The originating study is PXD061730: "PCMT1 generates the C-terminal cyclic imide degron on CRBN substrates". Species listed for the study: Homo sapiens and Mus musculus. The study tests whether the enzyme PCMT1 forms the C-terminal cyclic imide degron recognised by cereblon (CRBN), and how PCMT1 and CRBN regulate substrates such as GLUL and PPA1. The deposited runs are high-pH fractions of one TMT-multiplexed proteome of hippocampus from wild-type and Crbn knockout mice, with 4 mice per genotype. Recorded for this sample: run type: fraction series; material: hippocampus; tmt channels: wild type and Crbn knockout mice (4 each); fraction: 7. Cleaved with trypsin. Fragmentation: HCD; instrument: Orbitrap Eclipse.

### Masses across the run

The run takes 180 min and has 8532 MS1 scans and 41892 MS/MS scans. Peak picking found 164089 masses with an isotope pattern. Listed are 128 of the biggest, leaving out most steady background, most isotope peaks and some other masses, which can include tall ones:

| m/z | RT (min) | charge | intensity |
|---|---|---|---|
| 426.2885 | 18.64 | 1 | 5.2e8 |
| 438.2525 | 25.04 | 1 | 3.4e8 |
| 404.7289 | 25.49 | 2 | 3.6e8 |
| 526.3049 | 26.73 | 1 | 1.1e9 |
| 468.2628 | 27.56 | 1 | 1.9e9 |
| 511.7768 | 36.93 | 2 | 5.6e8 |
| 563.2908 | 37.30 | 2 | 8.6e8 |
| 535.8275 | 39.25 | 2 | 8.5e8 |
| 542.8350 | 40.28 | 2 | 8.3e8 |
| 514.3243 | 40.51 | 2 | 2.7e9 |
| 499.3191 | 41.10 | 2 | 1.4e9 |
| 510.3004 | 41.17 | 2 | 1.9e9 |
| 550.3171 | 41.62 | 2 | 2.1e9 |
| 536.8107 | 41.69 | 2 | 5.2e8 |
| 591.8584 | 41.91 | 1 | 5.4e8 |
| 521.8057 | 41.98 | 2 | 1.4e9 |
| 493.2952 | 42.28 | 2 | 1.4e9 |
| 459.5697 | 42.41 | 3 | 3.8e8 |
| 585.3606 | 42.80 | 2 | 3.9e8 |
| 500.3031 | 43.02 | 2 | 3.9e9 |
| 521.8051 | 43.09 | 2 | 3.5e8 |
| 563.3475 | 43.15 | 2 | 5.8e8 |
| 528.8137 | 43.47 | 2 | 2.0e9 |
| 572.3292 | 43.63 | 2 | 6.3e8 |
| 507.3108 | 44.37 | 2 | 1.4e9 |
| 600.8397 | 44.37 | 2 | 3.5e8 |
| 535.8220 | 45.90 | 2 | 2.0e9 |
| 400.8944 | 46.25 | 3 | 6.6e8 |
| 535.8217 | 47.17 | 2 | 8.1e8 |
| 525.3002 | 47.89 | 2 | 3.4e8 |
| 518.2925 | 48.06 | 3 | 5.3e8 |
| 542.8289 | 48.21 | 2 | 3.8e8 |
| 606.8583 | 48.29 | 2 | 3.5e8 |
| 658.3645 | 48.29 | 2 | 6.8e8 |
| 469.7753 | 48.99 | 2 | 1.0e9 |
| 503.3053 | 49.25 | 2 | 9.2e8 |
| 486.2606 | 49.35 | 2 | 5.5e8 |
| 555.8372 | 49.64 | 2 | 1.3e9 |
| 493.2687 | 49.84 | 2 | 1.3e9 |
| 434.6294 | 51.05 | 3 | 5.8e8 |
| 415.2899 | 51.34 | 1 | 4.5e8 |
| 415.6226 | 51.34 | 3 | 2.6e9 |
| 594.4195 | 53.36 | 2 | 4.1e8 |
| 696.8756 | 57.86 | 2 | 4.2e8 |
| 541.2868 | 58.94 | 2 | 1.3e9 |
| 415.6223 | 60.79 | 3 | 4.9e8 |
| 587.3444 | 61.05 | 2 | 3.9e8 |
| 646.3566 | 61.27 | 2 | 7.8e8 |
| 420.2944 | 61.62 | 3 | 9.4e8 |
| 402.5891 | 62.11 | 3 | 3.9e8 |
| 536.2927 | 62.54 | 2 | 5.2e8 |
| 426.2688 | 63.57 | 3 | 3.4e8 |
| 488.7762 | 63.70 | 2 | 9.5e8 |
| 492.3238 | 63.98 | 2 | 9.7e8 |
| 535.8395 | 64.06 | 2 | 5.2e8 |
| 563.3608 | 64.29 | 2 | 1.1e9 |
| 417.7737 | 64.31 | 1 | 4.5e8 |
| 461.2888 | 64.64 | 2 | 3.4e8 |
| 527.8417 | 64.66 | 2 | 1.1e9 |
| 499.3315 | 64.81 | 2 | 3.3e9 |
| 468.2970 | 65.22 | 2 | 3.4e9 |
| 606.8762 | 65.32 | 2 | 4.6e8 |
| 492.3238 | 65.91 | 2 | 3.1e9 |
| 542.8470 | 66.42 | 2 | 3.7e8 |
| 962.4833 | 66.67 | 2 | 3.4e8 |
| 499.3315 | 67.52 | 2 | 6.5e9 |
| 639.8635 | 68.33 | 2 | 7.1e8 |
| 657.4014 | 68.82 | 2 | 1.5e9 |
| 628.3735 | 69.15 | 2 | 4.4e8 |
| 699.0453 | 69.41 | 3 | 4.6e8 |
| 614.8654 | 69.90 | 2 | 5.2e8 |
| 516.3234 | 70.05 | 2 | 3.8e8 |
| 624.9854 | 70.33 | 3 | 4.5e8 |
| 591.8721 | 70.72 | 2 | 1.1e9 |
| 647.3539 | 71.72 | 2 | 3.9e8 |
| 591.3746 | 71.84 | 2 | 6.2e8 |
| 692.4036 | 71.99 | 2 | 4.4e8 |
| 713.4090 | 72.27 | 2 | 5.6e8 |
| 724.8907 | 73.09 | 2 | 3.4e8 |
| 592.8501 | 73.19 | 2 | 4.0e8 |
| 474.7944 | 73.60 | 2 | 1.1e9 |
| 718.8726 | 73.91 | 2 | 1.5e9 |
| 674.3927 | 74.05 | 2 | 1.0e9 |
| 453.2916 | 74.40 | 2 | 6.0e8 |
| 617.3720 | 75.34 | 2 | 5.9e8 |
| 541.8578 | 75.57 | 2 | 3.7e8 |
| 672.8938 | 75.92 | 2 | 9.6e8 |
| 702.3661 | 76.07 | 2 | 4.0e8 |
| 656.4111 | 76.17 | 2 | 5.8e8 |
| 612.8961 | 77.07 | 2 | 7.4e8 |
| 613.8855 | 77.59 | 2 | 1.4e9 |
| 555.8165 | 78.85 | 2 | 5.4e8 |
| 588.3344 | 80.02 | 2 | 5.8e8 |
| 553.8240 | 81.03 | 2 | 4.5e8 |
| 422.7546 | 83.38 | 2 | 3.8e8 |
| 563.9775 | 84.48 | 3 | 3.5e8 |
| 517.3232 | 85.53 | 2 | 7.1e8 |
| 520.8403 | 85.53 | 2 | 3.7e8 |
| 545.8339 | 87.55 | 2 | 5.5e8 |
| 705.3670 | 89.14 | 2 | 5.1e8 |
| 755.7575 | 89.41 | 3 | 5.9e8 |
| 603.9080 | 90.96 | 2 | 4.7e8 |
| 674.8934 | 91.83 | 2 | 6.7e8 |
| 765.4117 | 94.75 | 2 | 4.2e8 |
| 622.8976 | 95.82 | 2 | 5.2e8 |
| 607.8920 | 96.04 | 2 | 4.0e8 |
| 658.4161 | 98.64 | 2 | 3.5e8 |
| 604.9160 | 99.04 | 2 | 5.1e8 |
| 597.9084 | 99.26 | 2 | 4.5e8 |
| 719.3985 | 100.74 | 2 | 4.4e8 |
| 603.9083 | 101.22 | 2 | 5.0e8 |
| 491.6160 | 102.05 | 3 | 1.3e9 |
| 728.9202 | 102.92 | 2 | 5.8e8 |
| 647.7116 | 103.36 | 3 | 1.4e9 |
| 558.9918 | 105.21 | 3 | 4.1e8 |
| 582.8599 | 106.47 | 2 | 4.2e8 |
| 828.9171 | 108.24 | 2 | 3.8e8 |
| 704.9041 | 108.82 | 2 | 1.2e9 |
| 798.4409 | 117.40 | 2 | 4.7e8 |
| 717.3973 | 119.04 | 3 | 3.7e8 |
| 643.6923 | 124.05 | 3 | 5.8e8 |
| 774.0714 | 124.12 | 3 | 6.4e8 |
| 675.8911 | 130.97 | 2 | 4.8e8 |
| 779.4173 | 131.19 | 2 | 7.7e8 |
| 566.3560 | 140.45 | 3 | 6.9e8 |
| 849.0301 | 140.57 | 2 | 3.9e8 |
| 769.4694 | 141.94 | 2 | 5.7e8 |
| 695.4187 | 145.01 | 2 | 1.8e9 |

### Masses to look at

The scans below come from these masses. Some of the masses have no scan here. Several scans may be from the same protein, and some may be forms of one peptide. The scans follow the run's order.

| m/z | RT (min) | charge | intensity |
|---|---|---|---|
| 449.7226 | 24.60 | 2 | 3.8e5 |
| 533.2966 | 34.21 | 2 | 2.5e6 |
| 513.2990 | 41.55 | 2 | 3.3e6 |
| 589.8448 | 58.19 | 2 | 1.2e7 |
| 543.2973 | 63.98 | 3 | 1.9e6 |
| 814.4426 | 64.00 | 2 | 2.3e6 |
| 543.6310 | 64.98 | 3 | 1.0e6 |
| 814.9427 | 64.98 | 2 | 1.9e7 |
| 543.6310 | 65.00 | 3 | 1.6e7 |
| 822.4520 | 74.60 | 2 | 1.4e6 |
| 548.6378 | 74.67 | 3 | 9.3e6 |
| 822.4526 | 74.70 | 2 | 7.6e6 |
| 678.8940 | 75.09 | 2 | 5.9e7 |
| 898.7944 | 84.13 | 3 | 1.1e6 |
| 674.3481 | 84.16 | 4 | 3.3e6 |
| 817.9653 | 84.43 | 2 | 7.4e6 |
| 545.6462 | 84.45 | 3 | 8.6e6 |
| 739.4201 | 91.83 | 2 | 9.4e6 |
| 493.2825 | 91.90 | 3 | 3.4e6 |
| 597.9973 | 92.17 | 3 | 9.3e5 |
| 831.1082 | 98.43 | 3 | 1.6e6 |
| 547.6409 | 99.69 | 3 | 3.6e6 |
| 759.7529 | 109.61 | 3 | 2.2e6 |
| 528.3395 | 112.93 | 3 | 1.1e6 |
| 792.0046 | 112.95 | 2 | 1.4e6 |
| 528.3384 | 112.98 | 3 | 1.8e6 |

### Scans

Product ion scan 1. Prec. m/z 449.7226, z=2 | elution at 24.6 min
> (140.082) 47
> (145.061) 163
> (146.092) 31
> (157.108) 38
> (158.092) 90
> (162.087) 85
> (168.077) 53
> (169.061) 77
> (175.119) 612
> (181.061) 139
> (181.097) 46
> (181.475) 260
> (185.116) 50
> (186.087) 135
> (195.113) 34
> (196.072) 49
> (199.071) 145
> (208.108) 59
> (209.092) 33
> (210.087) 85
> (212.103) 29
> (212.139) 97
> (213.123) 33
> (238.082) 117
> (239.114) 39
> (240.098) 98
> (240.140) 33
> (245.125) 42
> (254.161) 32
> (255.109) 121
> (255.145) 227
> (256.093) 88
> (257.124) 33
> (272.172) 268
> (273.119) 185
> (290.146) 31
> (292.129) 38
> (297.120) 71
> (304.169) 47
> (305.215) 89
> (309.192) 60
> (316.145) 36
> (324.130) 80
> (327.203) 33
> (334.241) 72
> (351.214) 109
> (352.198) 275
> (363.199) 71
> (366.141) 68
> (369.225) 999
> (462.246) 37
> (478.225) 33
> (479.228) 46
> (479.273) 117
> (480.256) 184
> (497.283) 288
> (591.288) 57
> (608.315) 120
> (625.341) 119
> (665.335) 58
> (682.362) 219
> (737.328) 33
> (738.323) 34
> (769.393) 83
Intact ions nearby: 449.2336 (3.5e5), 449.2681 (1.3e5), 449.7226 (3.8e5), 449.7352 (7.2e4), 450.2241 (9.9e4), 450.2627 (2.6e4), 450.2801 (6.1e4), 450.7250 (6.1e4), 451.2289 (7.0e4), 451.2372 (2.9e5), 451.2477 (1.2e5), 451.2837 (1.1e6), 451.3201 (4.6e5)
Rank 1: (ac)-SSGQQPPR (prob. 99%)
Assignments:
145.061 → internal SG
157.108 → y1-H2O
158.092 → y1-NH3
175.119 → y1
186.087 → internal GQ
195.113 → internal PP
199.071 → b2-H2O
254.161 → y2-H2O
255.109 → internal SGQ-H2O
255.145 → y2-NH3
256.093 → b3-H2O
257.124 → internal QQ
272.172 → y2
273.119 → internal SGQ
351.214 → y3-H2O
352.198 → y3-NH3
369.225 → y3
479.273 → y4-H2O
480.256 → y4-NH3
497.283 → y4
608.315 → y5-NH3
625.341 → y5
665.335 → y6-NH3
682.362 → y6
769.393 → y7

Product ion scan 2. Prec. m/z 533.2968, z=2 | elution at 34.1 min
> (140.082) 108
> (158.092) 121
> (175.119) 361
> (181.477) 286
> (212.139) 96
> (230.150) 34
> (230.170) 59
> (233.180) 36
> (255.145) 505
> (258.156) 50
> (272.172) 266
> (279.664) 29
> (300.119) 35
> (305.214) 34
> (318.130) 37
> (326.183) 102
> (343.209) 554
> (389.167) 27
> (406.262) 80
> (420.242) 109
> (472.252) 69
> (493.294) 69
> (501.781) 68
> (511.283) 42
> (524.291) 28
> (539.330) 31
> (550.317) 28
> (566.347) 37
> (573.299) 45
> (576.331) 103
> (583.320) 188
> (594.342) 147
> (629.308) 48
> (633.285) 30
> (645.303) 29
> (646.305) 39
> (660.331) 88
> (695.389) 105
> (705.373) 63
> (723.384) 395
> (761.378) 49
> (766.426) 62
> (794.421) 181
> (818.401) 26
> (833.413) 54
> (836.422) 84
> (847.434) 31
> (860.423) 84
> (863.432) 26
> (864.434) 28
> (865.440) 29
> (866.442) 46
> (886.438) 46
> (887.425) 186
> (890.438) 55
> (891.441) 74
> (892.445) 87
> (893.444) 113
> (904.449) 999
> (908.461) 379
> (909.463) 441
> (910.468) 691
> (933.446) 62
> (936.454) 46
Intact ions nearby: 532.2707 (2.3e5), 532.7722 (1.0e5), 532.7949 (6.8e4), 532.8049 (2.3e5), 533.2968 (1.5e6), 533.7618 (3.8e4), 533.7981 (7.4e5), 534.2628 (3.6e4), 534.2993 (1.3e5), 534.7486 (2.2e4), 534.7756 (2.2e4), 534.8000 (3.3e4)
Rank 1: (tmtpro)-TSTEAPR (prob. 99%)
Assignments:
158.092 → y1-NH3
175.119 → y1
255.145 → y2-NH3
272.172 → y2
300.119 → internal STE-H2O
305.214 → intact tag
318.130 → internal STE
326.183 → y3-NH3
343.209 → y3
389.167 → internal STEA
406.262 → b1
472.252 → y4
493.294 → b2
524.291 → precursor-H2O²⁺
566.347 → a3
573.299 → y5
576.331 → b3-H2O
594.342 → b3
660.331 → y6
695.389 → a4
705.373 → b4-H2O
723.384 → b4
766.426 → a5
794.421 → b5

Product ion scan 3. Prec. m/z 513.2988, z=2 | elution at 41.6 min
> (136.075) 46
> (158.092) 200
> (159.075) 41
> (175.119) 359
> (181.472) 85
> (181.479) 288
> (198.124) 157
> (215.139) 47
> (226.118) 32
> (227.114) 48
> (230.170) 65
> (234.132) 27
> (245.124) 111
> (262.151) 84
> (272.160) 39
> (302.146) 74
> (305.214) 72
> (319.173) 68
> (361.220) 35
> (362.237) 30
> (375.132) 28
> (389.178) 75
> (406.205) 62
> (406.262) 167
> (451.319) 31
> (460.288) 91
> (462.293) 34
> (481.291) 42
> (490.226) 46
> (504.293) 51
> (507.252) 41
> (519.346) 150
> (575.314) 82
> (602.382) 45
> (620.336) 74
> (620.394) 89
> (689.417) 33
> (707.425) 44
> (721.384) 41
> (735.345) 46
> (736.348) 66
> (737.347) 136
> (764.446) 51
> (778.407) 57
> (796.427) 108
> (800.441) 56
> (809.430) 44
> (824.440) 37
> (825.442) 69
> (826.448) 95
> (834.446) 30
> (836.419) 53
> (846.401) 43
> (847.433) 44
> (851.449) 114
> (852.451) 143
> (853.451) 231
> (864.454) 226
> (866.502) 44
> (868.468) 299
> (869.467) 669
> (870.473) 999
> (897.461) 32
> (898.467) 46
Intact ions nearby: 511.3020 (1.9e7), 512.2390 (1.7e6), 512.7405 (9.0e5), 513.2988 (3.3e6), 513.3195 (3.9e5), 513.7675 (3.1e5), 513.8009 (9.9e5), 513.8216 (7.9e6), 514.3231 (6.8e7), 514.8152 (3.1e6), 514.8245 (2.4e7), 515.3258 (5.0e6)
Rank 1: (tmtpro)-TLTSGSR (prob. 85%); else (tmtpro)-TITSGSR (prob. 15%)
The sequence fits with Ile and with Leu.
Assignments (top candidate):
158.092 → y1-NH3
175.119 → y1
245.124 → y2-NH3
262.151 → y2
302.146 → y3-NH3
305.214 → intact tag
319.173 → y3
389.178 → y4-NH3
406.205 → y4
406.262 → b1
490.226 → y5-NH3
504.293 → precursor-H2O²⁺
507.252 → y5
519.346 → b2
602.382 → b3-H2O
620.336 → y6
620.394 → b3
689.417 → b4-H2O
707.425 → b4
764.446 → b5

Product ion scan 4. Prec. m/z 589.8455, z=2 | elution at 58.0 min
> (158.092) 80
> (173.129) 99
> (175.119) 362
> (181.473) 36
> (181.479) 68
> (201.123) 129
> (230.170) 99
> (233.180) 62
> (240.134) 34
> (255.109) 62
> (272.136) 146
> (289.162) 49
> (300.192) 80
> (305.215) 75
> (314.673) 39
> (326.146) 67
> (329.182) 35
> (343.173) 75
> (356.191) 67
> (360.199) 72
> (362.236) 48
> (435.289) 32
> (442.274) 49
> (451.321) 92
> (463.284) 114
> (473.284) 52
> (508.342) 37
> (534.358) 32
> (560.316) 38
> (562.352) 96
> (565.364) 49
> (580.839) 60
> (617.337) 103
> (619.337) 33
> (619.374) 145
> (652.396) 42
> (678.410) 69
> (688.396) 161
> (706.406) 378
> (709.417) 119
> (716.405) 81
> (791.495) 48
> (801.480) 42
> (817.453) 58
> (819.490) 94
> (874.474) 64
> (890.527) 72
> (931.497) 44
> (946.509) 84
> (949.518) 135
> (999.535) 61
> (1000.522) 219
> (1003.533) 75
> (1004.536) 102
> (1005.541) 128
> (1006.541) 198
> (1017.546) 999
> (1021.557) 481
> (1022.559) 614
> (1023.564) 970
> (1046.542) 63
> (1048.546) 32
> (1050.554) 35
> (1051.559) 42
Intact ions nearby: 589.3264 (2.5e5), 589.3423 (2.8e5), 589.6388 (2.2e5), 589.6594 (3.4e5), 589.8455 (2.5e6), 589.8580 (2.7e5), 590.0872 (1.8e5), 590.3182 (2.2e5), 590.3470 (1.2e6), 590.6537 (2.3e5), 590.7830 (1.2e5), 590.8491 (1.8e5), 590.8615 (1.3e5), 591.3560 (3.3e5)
Rank 1: (tmtpro)-GTVGSIANR (prob. 99%)
Assignments:
158.092 → y1-NH3
175.119 → y1
272.136 → y2-NH3
289.162 → y2
305.215 → intact tag
329.182 → internal GSIA
343.173 → y3-NH3
360.199 → y3
362.236 → b1
435.289 → a2
463.284 → b2
473.284 → y4
534.358 → a3
560.316 → y5
562.352 → b3
580.839 → precursor-H2O²⁺
617.337 → y6
619.374 → b4
678.410 → a5
688.396 → b5-H2O
706.406 → b5
716.405 → y7
791.495 → a6
801.480 → b6-H2O
817.453 → y8
819.490 → b6
890.527 → b7

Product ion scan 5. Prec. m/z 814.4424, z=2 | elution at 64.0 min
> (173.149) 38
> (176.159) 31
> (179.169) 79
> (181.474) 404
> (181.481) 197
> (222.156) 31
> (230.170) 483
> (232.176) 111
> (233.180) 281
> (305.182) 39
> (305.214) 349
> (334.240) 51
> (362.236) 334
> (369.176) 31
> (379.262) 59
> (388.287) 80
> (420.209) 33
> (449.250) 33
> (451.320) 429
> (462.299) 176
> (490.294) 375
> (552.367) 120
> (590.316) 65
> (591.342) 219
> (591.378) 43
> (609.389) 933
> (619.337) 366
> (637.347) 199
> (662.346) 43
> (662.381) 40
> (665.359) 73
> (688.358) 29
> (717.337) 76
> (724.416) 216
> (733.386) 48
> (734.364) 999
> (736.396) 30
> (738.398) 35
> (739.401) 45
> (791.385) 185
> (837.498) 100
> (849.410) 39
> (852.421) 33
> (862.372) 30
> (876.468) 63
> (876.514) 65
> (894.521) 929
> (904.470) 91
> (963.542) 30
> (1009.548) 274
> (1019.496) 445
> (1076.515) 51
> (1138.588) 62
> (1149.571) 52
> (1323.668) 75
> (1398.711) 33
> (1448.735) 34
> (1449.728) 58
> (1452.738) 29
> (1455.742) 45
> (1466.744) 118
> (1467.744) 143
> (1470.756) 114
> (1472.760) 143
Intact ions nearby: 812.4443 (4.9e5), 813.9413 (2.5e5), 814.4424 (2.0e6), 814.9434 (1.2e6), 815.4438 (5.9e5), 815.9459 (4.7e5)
Rank 1: (tmtpro)-GQEN(deam)GLDGTK(tmtpro) (prob. 99%)
Assignments:
305.214 → intact tag
334.240 → a1
362.236 → b1
451.320 → y1
462.299 → a2
490.294 → b2
552.367 → y2
591.342 → a3
591.378 → y3-H2O
609.389 → y3
619.337 → b3
717.337 → b4-NH3
724.416 → y4
734.364 → b4
791.385 → b5
837.498 → y5
876.468 → a6
876.514 → y6-H2O
894.521 → y6
904.470 → b6
1009.548 → y7
1019.496 → b7
1076.515 → b8
1138.588 → y8

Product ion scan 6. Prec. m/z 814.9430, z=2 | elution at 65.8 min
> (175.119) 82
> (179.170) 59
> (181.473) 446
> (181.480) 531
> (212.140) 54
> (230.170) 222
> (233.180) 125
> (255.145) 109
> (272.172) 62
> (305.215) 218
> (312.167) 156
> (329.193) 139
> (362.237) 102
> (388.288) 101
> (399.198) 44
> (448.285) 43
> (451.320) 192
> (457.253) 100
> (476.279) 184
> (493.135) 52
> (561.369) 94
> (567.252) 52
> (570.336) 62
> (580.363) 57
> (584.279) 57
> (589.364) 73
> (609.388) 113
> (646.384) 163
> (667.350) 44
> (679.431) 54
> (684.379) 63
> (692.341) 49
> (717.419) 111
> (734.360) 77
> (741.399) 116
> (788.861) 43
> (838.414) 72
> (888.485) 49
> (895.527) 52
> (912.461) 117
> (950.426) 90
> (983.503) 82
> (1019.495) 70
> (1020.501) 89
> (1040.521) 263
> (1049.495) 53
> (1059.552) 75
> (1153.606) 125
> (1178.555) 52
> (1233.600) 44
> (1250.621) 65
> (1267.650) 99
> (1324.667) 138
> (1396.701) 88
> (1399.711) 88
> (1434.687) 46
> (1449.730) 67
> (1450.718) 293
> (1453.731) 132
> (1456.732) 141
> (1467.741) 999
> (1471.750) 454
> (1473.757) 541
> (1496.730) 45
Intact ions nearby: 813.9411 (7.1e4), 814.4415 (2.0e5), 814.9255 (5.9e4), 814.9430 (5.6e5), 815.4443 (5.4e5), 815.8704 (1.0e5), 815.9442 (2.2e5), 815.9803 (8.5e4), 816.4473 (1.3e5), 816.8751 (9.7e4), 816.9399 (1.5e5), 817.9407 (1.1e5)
Rank 1: (tmtpro)-GNLGAGNGNLQGPR (prob. 99%)
Assignments:
175.119 → y1
255.145 → y2-NH3
272.172 → y2
305.215 → intact tag
312.167 → y3-NH3
329.193 → y3
362.237 → b1
399.198 → internal NGNL
448.285 → a2
457.253 → y4
476.279 → b2
561.369 → a3
570.336 → y5
589.364 → b3
646.384 → b4
667.350 → y6-NH3
684.379 → y6
717.419 → b5
741.399 → y7
838.414 → y8-NH3
888.485 → b7
912.461 → y9
983.503 → y10
1040.521 → y11
1059.552 → b9
1153.606 → y12
1250.621 → y13-NH3
1267.650 → y13

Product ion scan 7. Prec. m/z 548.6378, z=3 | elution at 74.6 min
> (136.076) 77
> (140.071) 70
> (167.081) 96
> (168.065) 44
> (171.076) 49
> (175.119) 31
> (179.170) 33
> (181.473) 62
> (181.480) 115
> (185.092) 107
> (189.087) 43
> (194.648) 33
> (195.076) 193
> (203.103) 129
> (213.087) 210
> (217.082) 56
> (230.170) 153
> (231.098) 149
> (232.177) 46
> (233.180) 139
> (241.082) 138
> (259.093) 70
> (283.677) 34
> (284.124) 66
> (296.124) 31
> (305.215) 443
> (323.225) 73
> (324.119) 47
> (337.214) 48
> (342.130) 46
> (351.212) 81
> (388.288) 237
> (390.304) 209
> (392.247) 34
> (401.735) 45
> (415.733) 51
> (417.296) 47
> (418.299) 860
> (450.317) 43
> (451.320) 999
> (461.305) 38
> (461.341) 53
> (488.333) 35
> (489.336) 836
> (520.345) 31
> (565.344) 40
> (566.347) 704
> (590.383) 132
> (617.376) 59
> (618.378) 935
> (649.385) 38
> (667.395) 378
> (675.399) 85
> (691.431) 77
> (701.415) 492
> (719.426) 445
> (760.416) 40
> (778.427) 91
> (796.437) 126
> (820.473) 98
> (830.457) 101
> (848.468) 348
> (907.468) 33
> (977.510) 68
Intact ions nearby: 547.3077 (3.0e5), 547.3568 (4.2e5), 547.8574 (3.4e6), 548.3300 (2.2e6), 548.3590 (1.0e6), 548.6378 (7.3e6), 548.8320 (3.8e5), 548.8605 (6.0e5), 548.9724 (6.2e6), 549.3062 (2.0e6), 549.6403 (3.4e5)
Rank 1: (tmtpro)-LAETEETDK(tmtpro) (prob. 99%)
Assignments:
189.087 → internal TD-CO
203.103 → internal ET-CO
213.087 → internal ET-H2O
217.082 → internal TD
231.098 → internal ET
241.082 → internal EE-H2O
259.093 → internal EE
283.677 → y2²⁺
305.215 → intact tag
390.304 → a1
418.299 → b1
451.320 → y1
461.341 → a2
489.336 → b2
566.347 → y2
590.383 → a3
618.378 → b3
649.385 → y3-H2O
667.395 → y3
691.431 → a4
701.415 → b4-H2O
719.426 → b4
778.427 → y4-H2O
796.437 → y4
820.473 → a5
830.457 → b5-H2O
848.468 → b5
907.468 → y5-H2O
977.510 → b6

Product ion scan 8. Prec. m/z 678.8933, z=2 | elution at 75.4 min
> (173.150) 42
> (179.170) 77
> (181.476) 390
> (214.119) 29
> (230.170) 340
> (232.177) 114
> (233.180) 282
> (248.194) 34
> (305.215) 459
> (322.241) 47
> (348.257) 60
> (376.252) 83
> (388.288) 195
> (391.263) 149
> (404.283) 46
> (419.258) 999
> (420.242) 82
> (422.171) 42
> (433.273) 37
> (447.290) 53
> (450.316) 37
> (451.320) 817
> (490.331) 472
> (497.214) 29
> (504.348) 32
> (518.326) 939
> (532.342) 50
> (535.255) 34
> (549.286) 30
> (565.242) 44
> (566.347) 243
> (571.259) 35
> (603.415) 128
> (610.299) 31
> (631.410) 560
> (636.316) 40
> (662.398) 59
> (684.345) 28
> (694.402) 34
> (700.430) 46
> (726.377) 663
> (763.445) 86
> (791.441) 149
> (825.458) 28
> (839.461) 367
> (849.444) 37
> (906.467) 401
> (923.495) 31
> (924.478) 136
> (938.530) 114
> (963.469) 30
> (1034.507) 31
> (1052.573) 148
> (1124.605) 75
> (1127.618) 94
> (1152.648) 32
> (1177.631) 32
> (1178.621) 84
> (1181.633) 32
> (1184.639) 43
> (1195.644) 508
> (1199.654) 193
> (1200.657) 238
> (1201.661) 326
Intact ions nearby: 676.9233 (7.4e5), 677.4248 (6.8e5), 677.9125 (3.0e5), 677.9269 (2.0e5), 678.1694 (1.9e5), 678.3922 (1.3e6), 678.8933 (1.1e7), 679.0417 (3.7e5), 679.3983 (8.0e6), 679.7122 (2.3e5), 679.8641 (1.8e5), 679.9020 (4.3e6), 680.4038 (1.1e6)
Rank 1: (tmtpro)-AAALC(cam)DK(tmtpro) (prob. 99%)
Assignments:
305.215 → intact tag
348.257 → a1
376.252 → b1
447.290 → b2
451.320 → y1
490.331 → a3
518.326 → b3
566.347 → y2
603.415 → a4
631.410 → b4
726.377 → y3
763.445 → a5
791.441 → b5
839.461 → y4
906.467 → b6

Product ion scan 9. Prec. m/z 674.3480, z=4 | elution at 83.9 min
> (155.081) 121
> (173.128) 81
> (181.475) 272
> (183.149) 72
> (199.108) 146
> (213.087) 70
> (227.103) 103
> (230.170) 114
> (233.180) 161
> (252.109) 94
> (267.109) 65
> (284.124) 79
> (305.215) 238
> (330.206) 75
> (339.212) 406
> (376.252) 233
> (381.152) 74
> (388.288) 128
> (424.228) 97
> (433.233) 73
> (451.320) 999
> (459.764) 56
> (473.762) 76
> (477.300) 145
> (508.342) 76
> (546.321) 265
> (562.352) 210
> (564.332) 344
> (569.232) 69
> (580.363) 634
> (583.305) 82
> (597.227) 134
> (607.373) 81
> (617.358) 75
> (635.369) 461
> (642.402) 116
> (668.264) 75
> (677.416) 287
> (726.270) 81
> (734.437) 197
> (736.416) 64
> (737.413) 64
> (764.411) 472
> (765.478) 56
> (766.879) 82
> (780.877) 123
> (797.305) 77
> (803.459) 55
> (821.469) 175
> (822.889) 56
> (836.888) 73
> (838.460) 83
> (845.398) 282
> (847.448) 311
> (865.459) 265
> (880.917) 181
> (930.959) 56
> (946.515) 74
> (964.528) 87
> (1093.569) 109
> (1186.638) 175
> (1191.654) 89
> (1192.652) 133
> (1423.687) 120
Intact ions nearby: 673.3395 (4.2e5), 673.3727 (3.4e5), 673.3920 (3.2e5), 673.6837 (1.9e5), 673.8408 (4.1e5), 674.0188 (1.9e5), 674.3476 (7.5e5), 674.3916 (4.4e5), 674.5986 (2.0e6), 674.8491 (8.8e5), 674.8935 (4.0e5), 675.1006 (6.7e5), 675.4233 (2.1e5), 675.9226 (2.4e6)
Rank 1: (tmtpro)-ATSAETVESENHEALSGPEK(tmtpro) (prob. 99%)
Assignments:
155.081 → internal GP
199.108 → internal PE-CO
227.103 → internal PE
252.109 → internal NH
267.109 → internal HE
284.124 → internal GPE
305.215 → intact tag
330.206 → y3-H2O²⁺
339.212 → y3²⁺
376.252 → b1
381.152 → internal ENH
451.320 → y1
477.300 → b2
546.321 → b3-H2O
562.352 → y2-H2O
564.332 → b3
580.363 → y2
607.373 → a4
617.358 → b4-H2O
635.369 → b4
677.416 → y3
734.437 → y4
736.416 → a5
764.411 → b5
780.877 → b12²⁺
803.459 → y5-H2O
821.469 → y5
836.888 → b13-NH3²⁺
845.398 → b13²⁺
847.448 → b6-H2O
865.459 → b6
880.917 → b14²⁺
946.515 → b7-H2O
964.528 → b7
1093.569 → b8
1423.687 → b11

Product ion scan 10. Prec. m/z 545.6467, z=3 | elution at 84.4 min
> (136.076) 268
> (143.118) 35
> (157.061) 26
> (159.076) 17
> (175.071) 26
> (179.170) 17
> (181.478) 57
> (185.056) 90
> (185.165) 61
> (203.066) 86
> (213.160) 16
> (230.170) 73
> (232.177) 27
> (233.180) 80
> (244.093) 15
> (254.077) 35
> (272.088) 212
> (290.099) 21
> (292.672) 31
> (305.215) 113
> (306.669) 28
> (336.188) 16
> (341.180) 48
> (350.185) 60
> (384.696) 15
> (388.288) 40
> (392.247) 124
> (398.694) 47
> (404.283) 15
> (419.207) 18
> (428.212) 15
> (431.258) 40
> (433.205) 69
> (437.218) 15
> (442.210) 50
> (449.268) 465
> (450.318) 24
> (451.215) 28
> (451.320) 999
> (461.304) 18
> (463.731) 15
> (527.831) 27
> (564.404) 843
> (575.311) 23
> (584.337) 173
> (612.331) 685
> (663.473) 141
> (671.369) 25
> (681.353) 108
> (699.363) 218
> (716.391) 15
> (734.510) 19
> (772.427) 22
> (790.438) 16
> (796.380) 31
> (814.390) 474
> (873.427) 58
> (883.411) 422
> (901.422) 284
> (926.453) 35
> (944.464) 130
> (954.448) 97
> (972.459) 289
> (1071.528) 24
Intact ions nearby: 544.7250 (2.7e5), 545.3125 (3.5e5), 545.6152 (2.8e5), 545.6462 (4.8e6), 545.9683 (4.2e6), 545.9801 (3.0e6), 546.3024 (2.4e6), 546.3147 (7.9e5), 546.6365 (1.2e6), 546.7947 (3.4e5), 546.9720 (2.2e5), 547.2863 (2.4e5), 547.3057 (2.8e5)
Rank 1: (tmtpro)-SGYSDSAVLK(tmtpro) (prob. 99%)
Assignments:
136.076 → imm(Y)
159.076 → internal SA
175.071 → internal SD-CO
185.056 → internal SD-H2O
185.165 → internal VL-CO
203.066 → internal SD
213.160 → internal VL
272.088 → internal SDS-H2O
290.099 → internal SDS
305.215 → intact tag
392.247 → b1
431.258 → b2-H2O
449.268 → b2
451.320 → y1
564.404 → y2
584.337 → a3
612.331 → b3
663.473 → y3
671.369 → a4
681.353 → b4-H2O
699.363 → b4
734.510 → y4
796.380 → b5-H2O
814.390 → b5
873.427 → a6
883.411 → b6-H2O
901.422 → b6
944.464 → a7
954.448 → b7-H2O
972.459 → b7
1071.528 → b8

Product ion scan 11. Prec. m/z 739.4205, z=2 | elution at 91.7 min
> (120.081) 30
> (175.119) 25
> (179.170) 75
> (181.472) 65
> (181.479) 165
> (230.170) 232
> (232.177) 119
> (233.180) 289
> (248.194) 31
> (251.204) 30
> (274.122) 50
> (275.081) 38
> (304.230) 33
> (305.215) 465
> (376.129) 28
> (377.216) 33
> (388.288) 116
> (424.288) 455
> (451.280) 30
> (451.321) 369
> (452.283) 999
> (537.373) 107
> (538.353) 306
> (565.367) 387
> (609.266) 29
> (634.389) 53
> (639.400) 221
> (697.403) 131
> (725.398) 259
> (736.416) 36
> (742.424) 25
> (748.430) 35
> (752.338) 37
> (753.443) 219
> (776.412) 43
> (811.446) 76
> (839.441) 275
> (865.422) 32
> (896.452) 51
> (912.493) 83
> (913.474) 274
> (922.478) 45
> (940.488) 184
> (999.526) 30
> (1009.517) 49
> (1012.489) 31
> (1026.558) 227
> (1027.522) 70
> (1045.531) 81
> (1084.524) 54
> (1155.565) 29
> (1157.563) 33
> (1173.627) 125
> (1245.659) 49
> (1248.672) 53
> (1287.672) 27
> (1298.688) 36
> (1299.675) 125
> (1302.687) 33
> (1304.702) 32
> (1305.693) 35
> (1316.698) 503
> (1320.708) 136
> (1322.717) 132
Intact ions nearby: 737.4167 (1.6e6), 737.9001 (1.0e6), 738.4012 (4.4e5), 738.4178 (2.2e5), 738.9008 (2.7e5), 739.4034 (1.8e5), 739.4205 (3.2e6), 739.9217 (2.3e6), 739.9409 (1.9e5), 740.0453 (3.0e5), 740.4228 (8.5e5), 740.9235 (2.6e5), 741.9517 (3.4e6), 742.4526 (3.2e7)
Rank 1: (tmtpro)-FLC(cam)NTSK(tmtpro) (prob. 99%)
Assignments:
120.081 → imm(F)
274.122 → internal LC(cam)
275.081 → internal C(cam)N
305.215 → intact tag
376.129 → internal C(cam)NT
424.288 → a1
451.321 → y1
452.283 → b1
537.373 → a2
538.353 → y2
565.367 → b2
639.400 → y3
697.403 → a3
725.398 → b3
736.416 → y4-NH3
753.443 → y4
811.446 → a4
839.441 → b4
896.452 → y5-NH3
912.493 → a5
913.474 → y5
922.478 → b5-H2O
940.488 → b5
999.526 → a6
1009.517 → b6-H2O
1026.558 → y6
1027.522 → b6

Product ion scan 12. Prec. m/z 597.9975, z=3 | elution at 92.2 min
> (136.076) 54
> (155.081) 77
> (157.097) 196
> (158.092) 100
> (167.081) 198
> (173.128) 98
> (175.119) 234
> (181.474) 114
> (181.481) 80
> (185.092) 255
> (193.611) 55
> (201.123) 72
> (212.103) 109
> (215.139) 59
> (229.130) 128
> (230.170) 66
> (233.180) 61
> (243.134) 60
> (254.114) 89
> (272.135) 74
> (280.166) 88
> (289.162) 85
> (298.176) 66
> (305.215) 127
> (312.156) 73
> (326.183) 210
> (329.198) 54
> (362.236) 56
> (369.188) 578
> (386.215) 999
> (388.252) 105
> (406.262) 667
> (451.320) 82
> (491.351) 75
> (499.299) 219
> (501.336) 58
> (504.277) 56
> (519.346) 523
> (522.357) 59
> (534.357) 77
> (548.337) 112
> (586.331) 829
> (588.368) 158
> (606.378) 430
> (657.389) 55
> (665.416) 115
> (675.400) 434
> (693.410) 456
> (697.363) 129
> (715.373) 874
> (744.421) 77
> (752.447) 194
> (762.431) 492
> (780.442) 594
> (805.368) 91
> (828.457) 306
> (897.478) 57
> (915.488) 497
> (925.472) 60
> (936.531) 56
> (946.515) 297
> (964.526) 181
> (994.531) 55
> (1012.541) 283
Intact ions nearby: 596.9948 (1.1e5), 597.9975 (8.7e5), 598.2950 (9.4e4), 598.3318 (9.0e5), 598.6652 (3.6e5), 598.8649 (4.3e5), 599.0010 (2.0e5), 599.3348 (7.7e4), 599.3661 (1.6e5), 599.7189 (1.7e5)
Rank 1: (tmtpro)-TISSSPSIESLPGGR (prob. 99%)
Assignments:
155.081 → internal PG
157.097 → internal SP-CO
158.092 → y1-NH3
167.081 → internal SP-H2O
173.128 → internal IS-CO
175.119 → y1
185.092 → internal SP
193.611 → y4²⁺
201.123 → internal IS
212.103 → internal PGG
215.139 → internal IE-CO
243.134 → internal IE
272.135 → y3-NH3
280.166 → internal PSI-H2O
289.162 → y3
298.176 → internal PSI
305.215 → intact tag
369.188 → y4-NH3
386.215 → y4
406.262 → b1
491.351 → a2
499.299 → y5
501.336 → b2-H2O
519.346 → b2
586.331 → y6
588.368 → b3-H2O
606.378 → b3
665.416 → a4
675.400 → b4-H2O
693.410 → b4
697.363 → y7-H2O
715.373 → y7
752.447 → a5
762.431 → b5-H2O
780.442 → b5
828.457 → y8
897.478 → y9-H2O
915.488 → y9
936.531 → a7
946.515 → b7-H2O
964.526 → b7
994.531 → y10-H2O
1012.541 → y10

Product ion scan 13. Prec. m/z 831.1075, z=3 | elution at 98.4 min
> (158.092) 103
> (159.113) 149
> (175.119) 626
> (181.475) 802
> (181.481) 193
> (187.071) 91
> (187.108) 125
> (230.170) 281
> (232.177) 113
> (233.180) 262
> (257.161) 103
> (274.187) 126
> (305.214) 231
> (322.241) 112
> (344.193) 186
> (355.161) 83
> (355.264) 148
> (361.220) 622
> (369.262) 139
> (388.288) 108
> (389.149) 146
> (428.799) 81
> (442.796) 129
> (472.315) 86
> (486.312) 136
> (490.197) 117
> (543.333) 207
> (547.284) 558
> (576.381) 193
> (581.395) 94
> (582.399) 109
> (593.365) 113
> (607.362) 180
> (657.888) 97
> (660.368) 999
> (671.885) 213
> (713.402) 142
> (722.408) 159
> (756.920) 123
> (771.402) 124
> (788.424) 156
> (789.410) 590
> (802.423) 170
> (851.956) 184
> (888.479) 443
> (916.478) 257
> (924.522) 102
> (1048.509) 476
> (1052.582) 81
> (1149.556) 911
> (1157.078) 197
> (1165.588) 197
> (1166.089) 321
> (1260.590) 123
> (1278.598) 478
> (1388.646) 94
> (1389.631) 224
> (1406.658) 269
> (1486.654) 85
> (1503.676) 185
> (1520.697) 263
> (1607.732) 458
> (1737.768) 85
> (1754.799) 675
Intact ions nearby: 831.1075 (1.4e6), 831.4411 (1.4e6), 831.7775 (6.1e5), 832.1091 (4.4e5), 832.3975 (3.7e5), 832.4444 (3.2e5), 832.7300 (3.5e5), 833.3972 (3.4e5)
Rank 1: (tmtpro)-K(tmtpro)FSNQETC(cam)VEIGESVR (prob. 99%)
Assignments:
158.092 → y1-NH3
159.113 → internal SV-CO
175.119 → y1
187.071 → internal GE
187.108 → internal SV
257.161 → y2-NH3
274.187 → y2
305.214 → intact tag
344.193 → y3-NH3
361.220 → y3
369.262 → b1²⁺
389.149 → internal C(cam)VE
442.796 → b2²⁺
486.312 → b3²⁺
490.197 → internal ETC(cam)V
543.333 → b4²⁺
547.284 → y5
607.362 → b5²⁺
660.368 → y6
671.885 → b6²⁺
713.402 → b7-H2O²⁺
722.408 → b7²⁺
771.402 → y7-H2O
789.410 → y7
802.423 → b8²⁺
851.956 → b9²⁺
888.479 → y8
916.478 → b10²⁺
1048.509 → y9
1149.556 → y10
1260.590 → y11-H2O
1278.598 → y11
1388.646 → y12-H2O
1389.631 → y12-NH3
1406.658 → y12
1503.676 → y13-NH3
1520.697 → y13
1607.732 → y14
1737.768 → y15-NH3
1754.799 → y15

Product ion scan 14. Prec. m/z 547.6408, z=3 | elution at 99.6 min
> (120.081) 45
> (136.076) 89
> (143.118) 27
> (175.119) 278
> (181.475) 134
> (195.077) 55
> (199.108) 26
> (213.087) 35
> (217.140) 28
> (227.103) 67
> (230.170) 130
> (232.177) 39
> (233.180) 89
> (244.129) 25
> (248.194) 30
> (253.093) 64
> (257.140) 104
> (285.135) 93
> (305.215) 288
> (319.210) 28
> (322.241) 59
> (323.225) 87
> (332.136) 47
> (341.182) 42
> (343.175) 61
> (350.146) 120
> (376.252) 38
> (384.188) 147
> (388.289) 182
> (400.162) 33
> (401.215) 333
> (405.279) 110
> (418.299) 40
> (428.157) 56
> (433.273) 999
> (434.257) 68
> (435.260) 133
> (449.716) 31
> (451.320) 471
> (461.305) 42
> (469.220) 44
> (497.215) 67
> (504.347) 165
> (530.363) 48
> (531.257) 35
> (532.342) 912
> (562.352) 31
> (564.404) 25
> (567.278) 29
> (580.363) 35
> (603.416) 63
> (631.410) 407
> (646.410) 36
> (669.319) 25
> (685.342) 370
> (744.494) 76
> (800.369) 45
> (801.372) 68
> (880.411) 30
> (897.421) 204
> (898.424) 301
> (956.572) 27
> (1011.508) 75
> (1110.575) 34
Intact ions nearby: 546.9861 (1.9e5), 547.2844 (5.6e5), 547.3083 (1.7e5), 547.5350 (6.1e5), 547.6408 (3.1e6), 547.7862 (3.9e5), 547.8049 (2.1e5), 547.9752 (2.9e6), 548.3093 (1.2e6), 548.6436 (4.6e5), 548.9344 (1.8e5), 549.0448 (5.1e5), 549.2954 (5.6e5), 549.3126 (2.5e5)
Rank 1: (tmtpro)-QVVLPDHFPER (prob. 99%)
Assignments:
120.081 → imm(F)
175.119 → y1
199.108 → internal PE-CO
213.087 → internal PD
227.103 → internal PE
253.093 → internal DH
257.140 → internal HF-CO
285.135 → internal HF
305.215 → intact tag
343.175 → y5²⁺
350.146 → internal PDH
384.188 → y3-NH3
400.162 → internal DHF
401.215 → y3
405.279 → a1
433.273 → b1
497.215 → internal PDHF
504.347 → a2
531.257 → y4-NH3
532.342 → b2
603.416 → a3
631.410 → b3
685.342 → y5
744.494 → b4
800.369 → y6
897.421 → y7
956.572 → b6

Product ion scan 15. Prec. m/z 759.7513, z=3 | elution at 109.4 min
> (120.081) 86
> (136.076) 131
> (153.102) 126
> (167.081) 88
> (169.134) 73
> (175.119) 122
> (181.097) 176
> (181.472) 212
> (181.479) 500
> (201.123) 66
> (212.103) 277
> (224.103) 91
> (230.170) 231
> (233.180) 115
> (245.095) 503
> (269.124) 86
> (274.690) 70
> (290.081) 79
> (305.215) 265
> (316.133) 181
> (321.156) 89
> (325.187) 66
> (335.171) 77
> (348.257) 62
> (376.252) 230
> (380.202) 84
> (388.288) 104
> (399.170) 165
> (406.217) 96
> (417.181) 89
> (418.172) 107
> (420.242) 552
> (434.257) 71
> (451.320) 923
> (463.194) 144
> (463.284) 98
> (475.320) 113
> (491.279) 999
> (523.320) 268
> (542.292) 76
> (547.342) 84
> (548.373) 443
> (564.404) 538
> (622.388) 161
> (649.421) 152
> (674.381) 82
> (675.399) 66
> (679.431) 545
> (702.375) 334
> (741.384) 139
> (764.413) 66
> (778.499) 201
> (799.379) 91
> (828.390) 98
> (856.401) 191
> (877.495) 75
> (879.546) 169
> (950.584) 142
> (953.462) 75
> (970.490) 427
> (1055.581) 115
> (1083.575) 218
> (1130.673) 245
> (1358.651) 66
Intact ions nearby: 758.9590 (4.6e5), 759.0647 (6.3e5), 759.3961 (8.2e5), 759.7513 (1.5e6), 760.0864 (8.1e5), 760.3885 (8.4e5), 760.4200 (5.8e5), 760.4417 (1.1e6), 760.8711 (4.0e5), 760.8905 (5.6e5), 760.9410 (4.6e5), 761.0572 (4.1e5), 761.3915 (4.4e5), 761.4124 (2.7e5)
Rank 1: (tmtpro)-DAPNGPNLPM(ox)ATVDIK(tmtpro) (prob. 99%)
Assignments:
201.123 → internal TV
212.103 → internal PN
245.095 → internal PM(ox)
269.124 → internal PNG
305.215 → intact tag
316.133 → internal PM(ox)A
325.187 → internal PNL
417.181 → internal PM(ox)AT
420.242 → b1
451.320 → y1
463.284 → a2
491.279 → b2
564.404 → y2
674.381 → a4
679.431 → y3
702.375 → b4
741.384 → b5-H2O
778.499 → y4
879.546 → y5
950.584 → y6
953.462 → b7-NH3
970.490 → b7
1055.581 → a8
1083.575 → b8
1130.673 → y8-CH4SO

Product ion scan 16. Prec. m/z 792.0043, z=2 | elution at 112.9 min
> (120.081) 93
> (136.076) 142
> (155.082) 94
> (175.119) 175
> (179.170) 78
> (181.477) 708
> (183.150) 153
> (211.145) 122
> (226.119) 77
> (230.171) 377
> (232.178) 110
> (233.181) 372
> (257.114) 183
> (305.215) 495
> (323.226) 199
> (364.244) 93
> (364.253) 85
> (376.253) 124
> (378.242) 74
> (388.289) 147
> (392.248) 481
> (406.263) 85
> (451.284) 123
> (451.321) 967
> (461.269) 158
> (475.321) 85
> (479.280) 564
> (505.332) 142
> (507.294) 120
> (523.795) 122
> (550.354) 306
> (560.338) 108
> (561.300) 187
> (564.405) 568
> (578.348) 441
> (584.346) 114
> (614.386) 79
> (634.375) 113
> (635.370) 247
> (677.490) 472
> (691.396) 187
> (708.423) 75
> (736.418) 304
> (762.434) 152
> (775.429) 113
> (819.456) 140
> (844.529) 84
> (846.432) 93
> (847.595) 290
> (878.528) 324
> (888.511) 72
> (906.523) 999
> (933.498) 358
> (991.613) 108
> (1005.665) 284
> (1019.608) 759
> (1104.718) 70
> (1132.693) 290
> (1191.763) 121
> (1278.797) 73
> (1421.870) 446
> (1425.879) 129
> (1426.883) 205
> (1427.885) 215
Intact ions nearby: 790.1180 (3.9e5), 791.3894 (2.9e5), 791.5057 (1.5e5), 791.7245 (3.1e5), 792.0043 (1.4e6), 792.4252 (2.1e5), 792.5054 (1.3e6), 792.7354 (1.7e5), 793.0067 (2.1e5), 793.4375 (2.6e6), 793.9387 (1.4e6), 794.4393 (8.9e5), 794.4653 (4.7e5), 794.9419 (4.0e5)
Rank 1: (tmtpro)-SSVGTGLLLK(tmtpro) (prob. 99%)
Assignments:
305.215 → intact tag
364.253 → a1
392.248 → b1
451.284 → a2
451.321 → y1
461.269 → b2-H2O
479.280 → b2
550.354 → a3
560.338 → b3-H2O
564.405 → y2
578.348 → b3
635.370 → b4
677.490 → y3
708.423 → a5
736.418 → b5
775.429 → b6-H2O
847.595 → y5
878.528 → a7
888.511 → b7-H2O
906.523 → b7
991.613 → a8
1005.665 → y7
1019.608 → b8
1132.693 → b9
1191.763 → y9

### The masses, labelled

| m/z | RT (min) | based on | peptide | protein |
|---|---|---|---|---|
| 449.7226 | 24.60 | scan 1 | (ac)-SSGQQPPR | Wasl |
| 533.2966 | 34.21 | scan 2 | (tmtpro)-TSTEAPR | Tbc1d5 (or a close relative) |
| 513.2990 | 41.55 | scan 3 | (tmtpro)-TLTSGSR | Kctd16 (or a close relative) |
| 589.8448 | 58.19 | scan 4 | (tmtpro)-GTVGSIANR | Map1s |
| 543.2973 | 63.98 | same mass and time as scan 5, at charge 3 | (tmtpro)-GQEN(deam)GLDGTK(tmtpro) | Ubap2l |
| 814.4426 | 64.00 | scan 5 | (tmtpro)-GQEN(deam)GLDGTK(tmtpro) | Ubap2l |
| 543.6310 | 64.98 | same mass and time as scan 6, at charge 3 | (tmtpro)-GNLGAGNGNLQGPR | Matr3 |
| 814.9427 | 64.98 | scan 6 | (tmtpro)-GNLGAGNGNLQGPR | Matr3 |
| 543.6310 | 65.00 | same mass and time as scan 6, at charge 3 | (tmtpro)-GNLGAGNGNLQGPR | Matr3 |
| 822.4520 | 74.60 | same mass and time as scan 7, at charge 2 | (tmtpro)-LAETEETDK(tmtpro) | Tfrc |
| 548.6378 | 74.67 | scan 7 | (tmtpro)-LAETEETDK(tmtpro) | Tfrc |
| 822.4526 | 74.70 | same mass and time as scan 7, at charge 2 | (tmtpro)-LAETEETDK(tmtpro) | Tfrc |
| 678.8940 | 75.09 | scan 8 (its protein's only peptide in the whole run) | (tmtpro)-AAALC(cam)DK(tmtpro) | Ppp2r2c (rests on one peptide) |
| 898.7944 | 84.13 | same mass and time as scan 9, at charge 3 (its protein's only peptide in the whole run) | (tmtpro)-ATSAETVESENHEALSGPEK(tmtpro) | Mindy1 (rests on one peptide) |
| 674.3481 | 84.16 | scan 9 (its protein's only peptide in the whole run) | (tmtpro)-ATSAETVESENHEALSGPEK(tmtpro) | Mindy1 (rests on one peptide) |
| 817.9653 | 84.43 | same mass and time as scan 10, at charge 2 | (tmtpro)-SGYSDSAVLK(tmtpro) | Matr3 |
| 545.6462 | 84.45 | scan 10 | (tmtpro)-SGYSDSAVLK(tmtpro) | Matr3 |
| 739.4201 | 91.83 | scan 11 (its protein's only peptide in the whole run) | (tmtpro)-FLC(cam)NTSK(tmtpro) | Ptpmt1 (rests on one peptide) |
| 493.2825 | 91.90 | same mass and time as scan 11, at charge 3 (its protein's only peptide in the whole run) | (tmtpro)-FLC(cam)NTSK(tmtpro) | Ptpmt1 (rests on one peptide) |
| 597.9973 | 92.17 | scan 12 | (tmtpro)-TISSSPSIESLPGGR | Tbc1d5 |
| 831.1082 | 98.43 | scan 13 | (tmtpro)-K(tmtpro)FSNQETC(cam)VEIGESVR | Prps1 |
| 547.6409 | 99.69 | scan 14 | (tmtpro)-QVVLPDHFPER | Kctd16 |
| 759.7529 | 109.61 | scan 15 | (tmtpro)-DAPNGPNLPM(ox)ATVDIK(tmtpro) | Wasl |
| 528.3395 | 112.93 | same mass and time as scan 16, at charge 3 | (tmtpro)-SSVGTGLLLK(tmtpro) | Tfrc |
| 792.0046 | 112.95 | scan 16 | (tmtpro)-SSVGTGLLLK(tmtpro) | Tfrc |
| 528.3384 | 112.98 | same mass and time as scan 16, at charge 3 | (tmtpro)-SSVGTGLLLK(tmtpro) | Tfrc |

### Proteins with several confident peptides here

- Scans 1 and 15: 2 peptides of Actin nucleation-promoting factor WASL (Wasl, Q91YD9). These scans cover residues 2-9 and 147-162 of its 501 residues.
- Scans 2 and 12: 2 peptides of TBC1 domain family member 5 (Tbc1d5, Q80XQ2). These scans cover residues 499-505 and 559-573 of its 815 residues. 1 of the peptides could also come from a close relative.
- Scans 3 and 14: 2 peptides of BTB/POZ domain-containing protein KCTD16 (Kctd16, Q5DTY9). These scans cover residues 93-103 and 367-373 of its 427 residues. 1 of the peptides could also come from a close relative.
- Scans 6 and 10: 2 peptides of Matrin-3 (Matr3, Q8K310). These scans cover residues 374-387 and 506-515 of its 846 residues.
- Scans 7 and 16: 2 peptides of Transferrin receptor protein 1 (Tfrc, Q62351). These scans cover residues 101-109 and 422-431 of its 763 residues.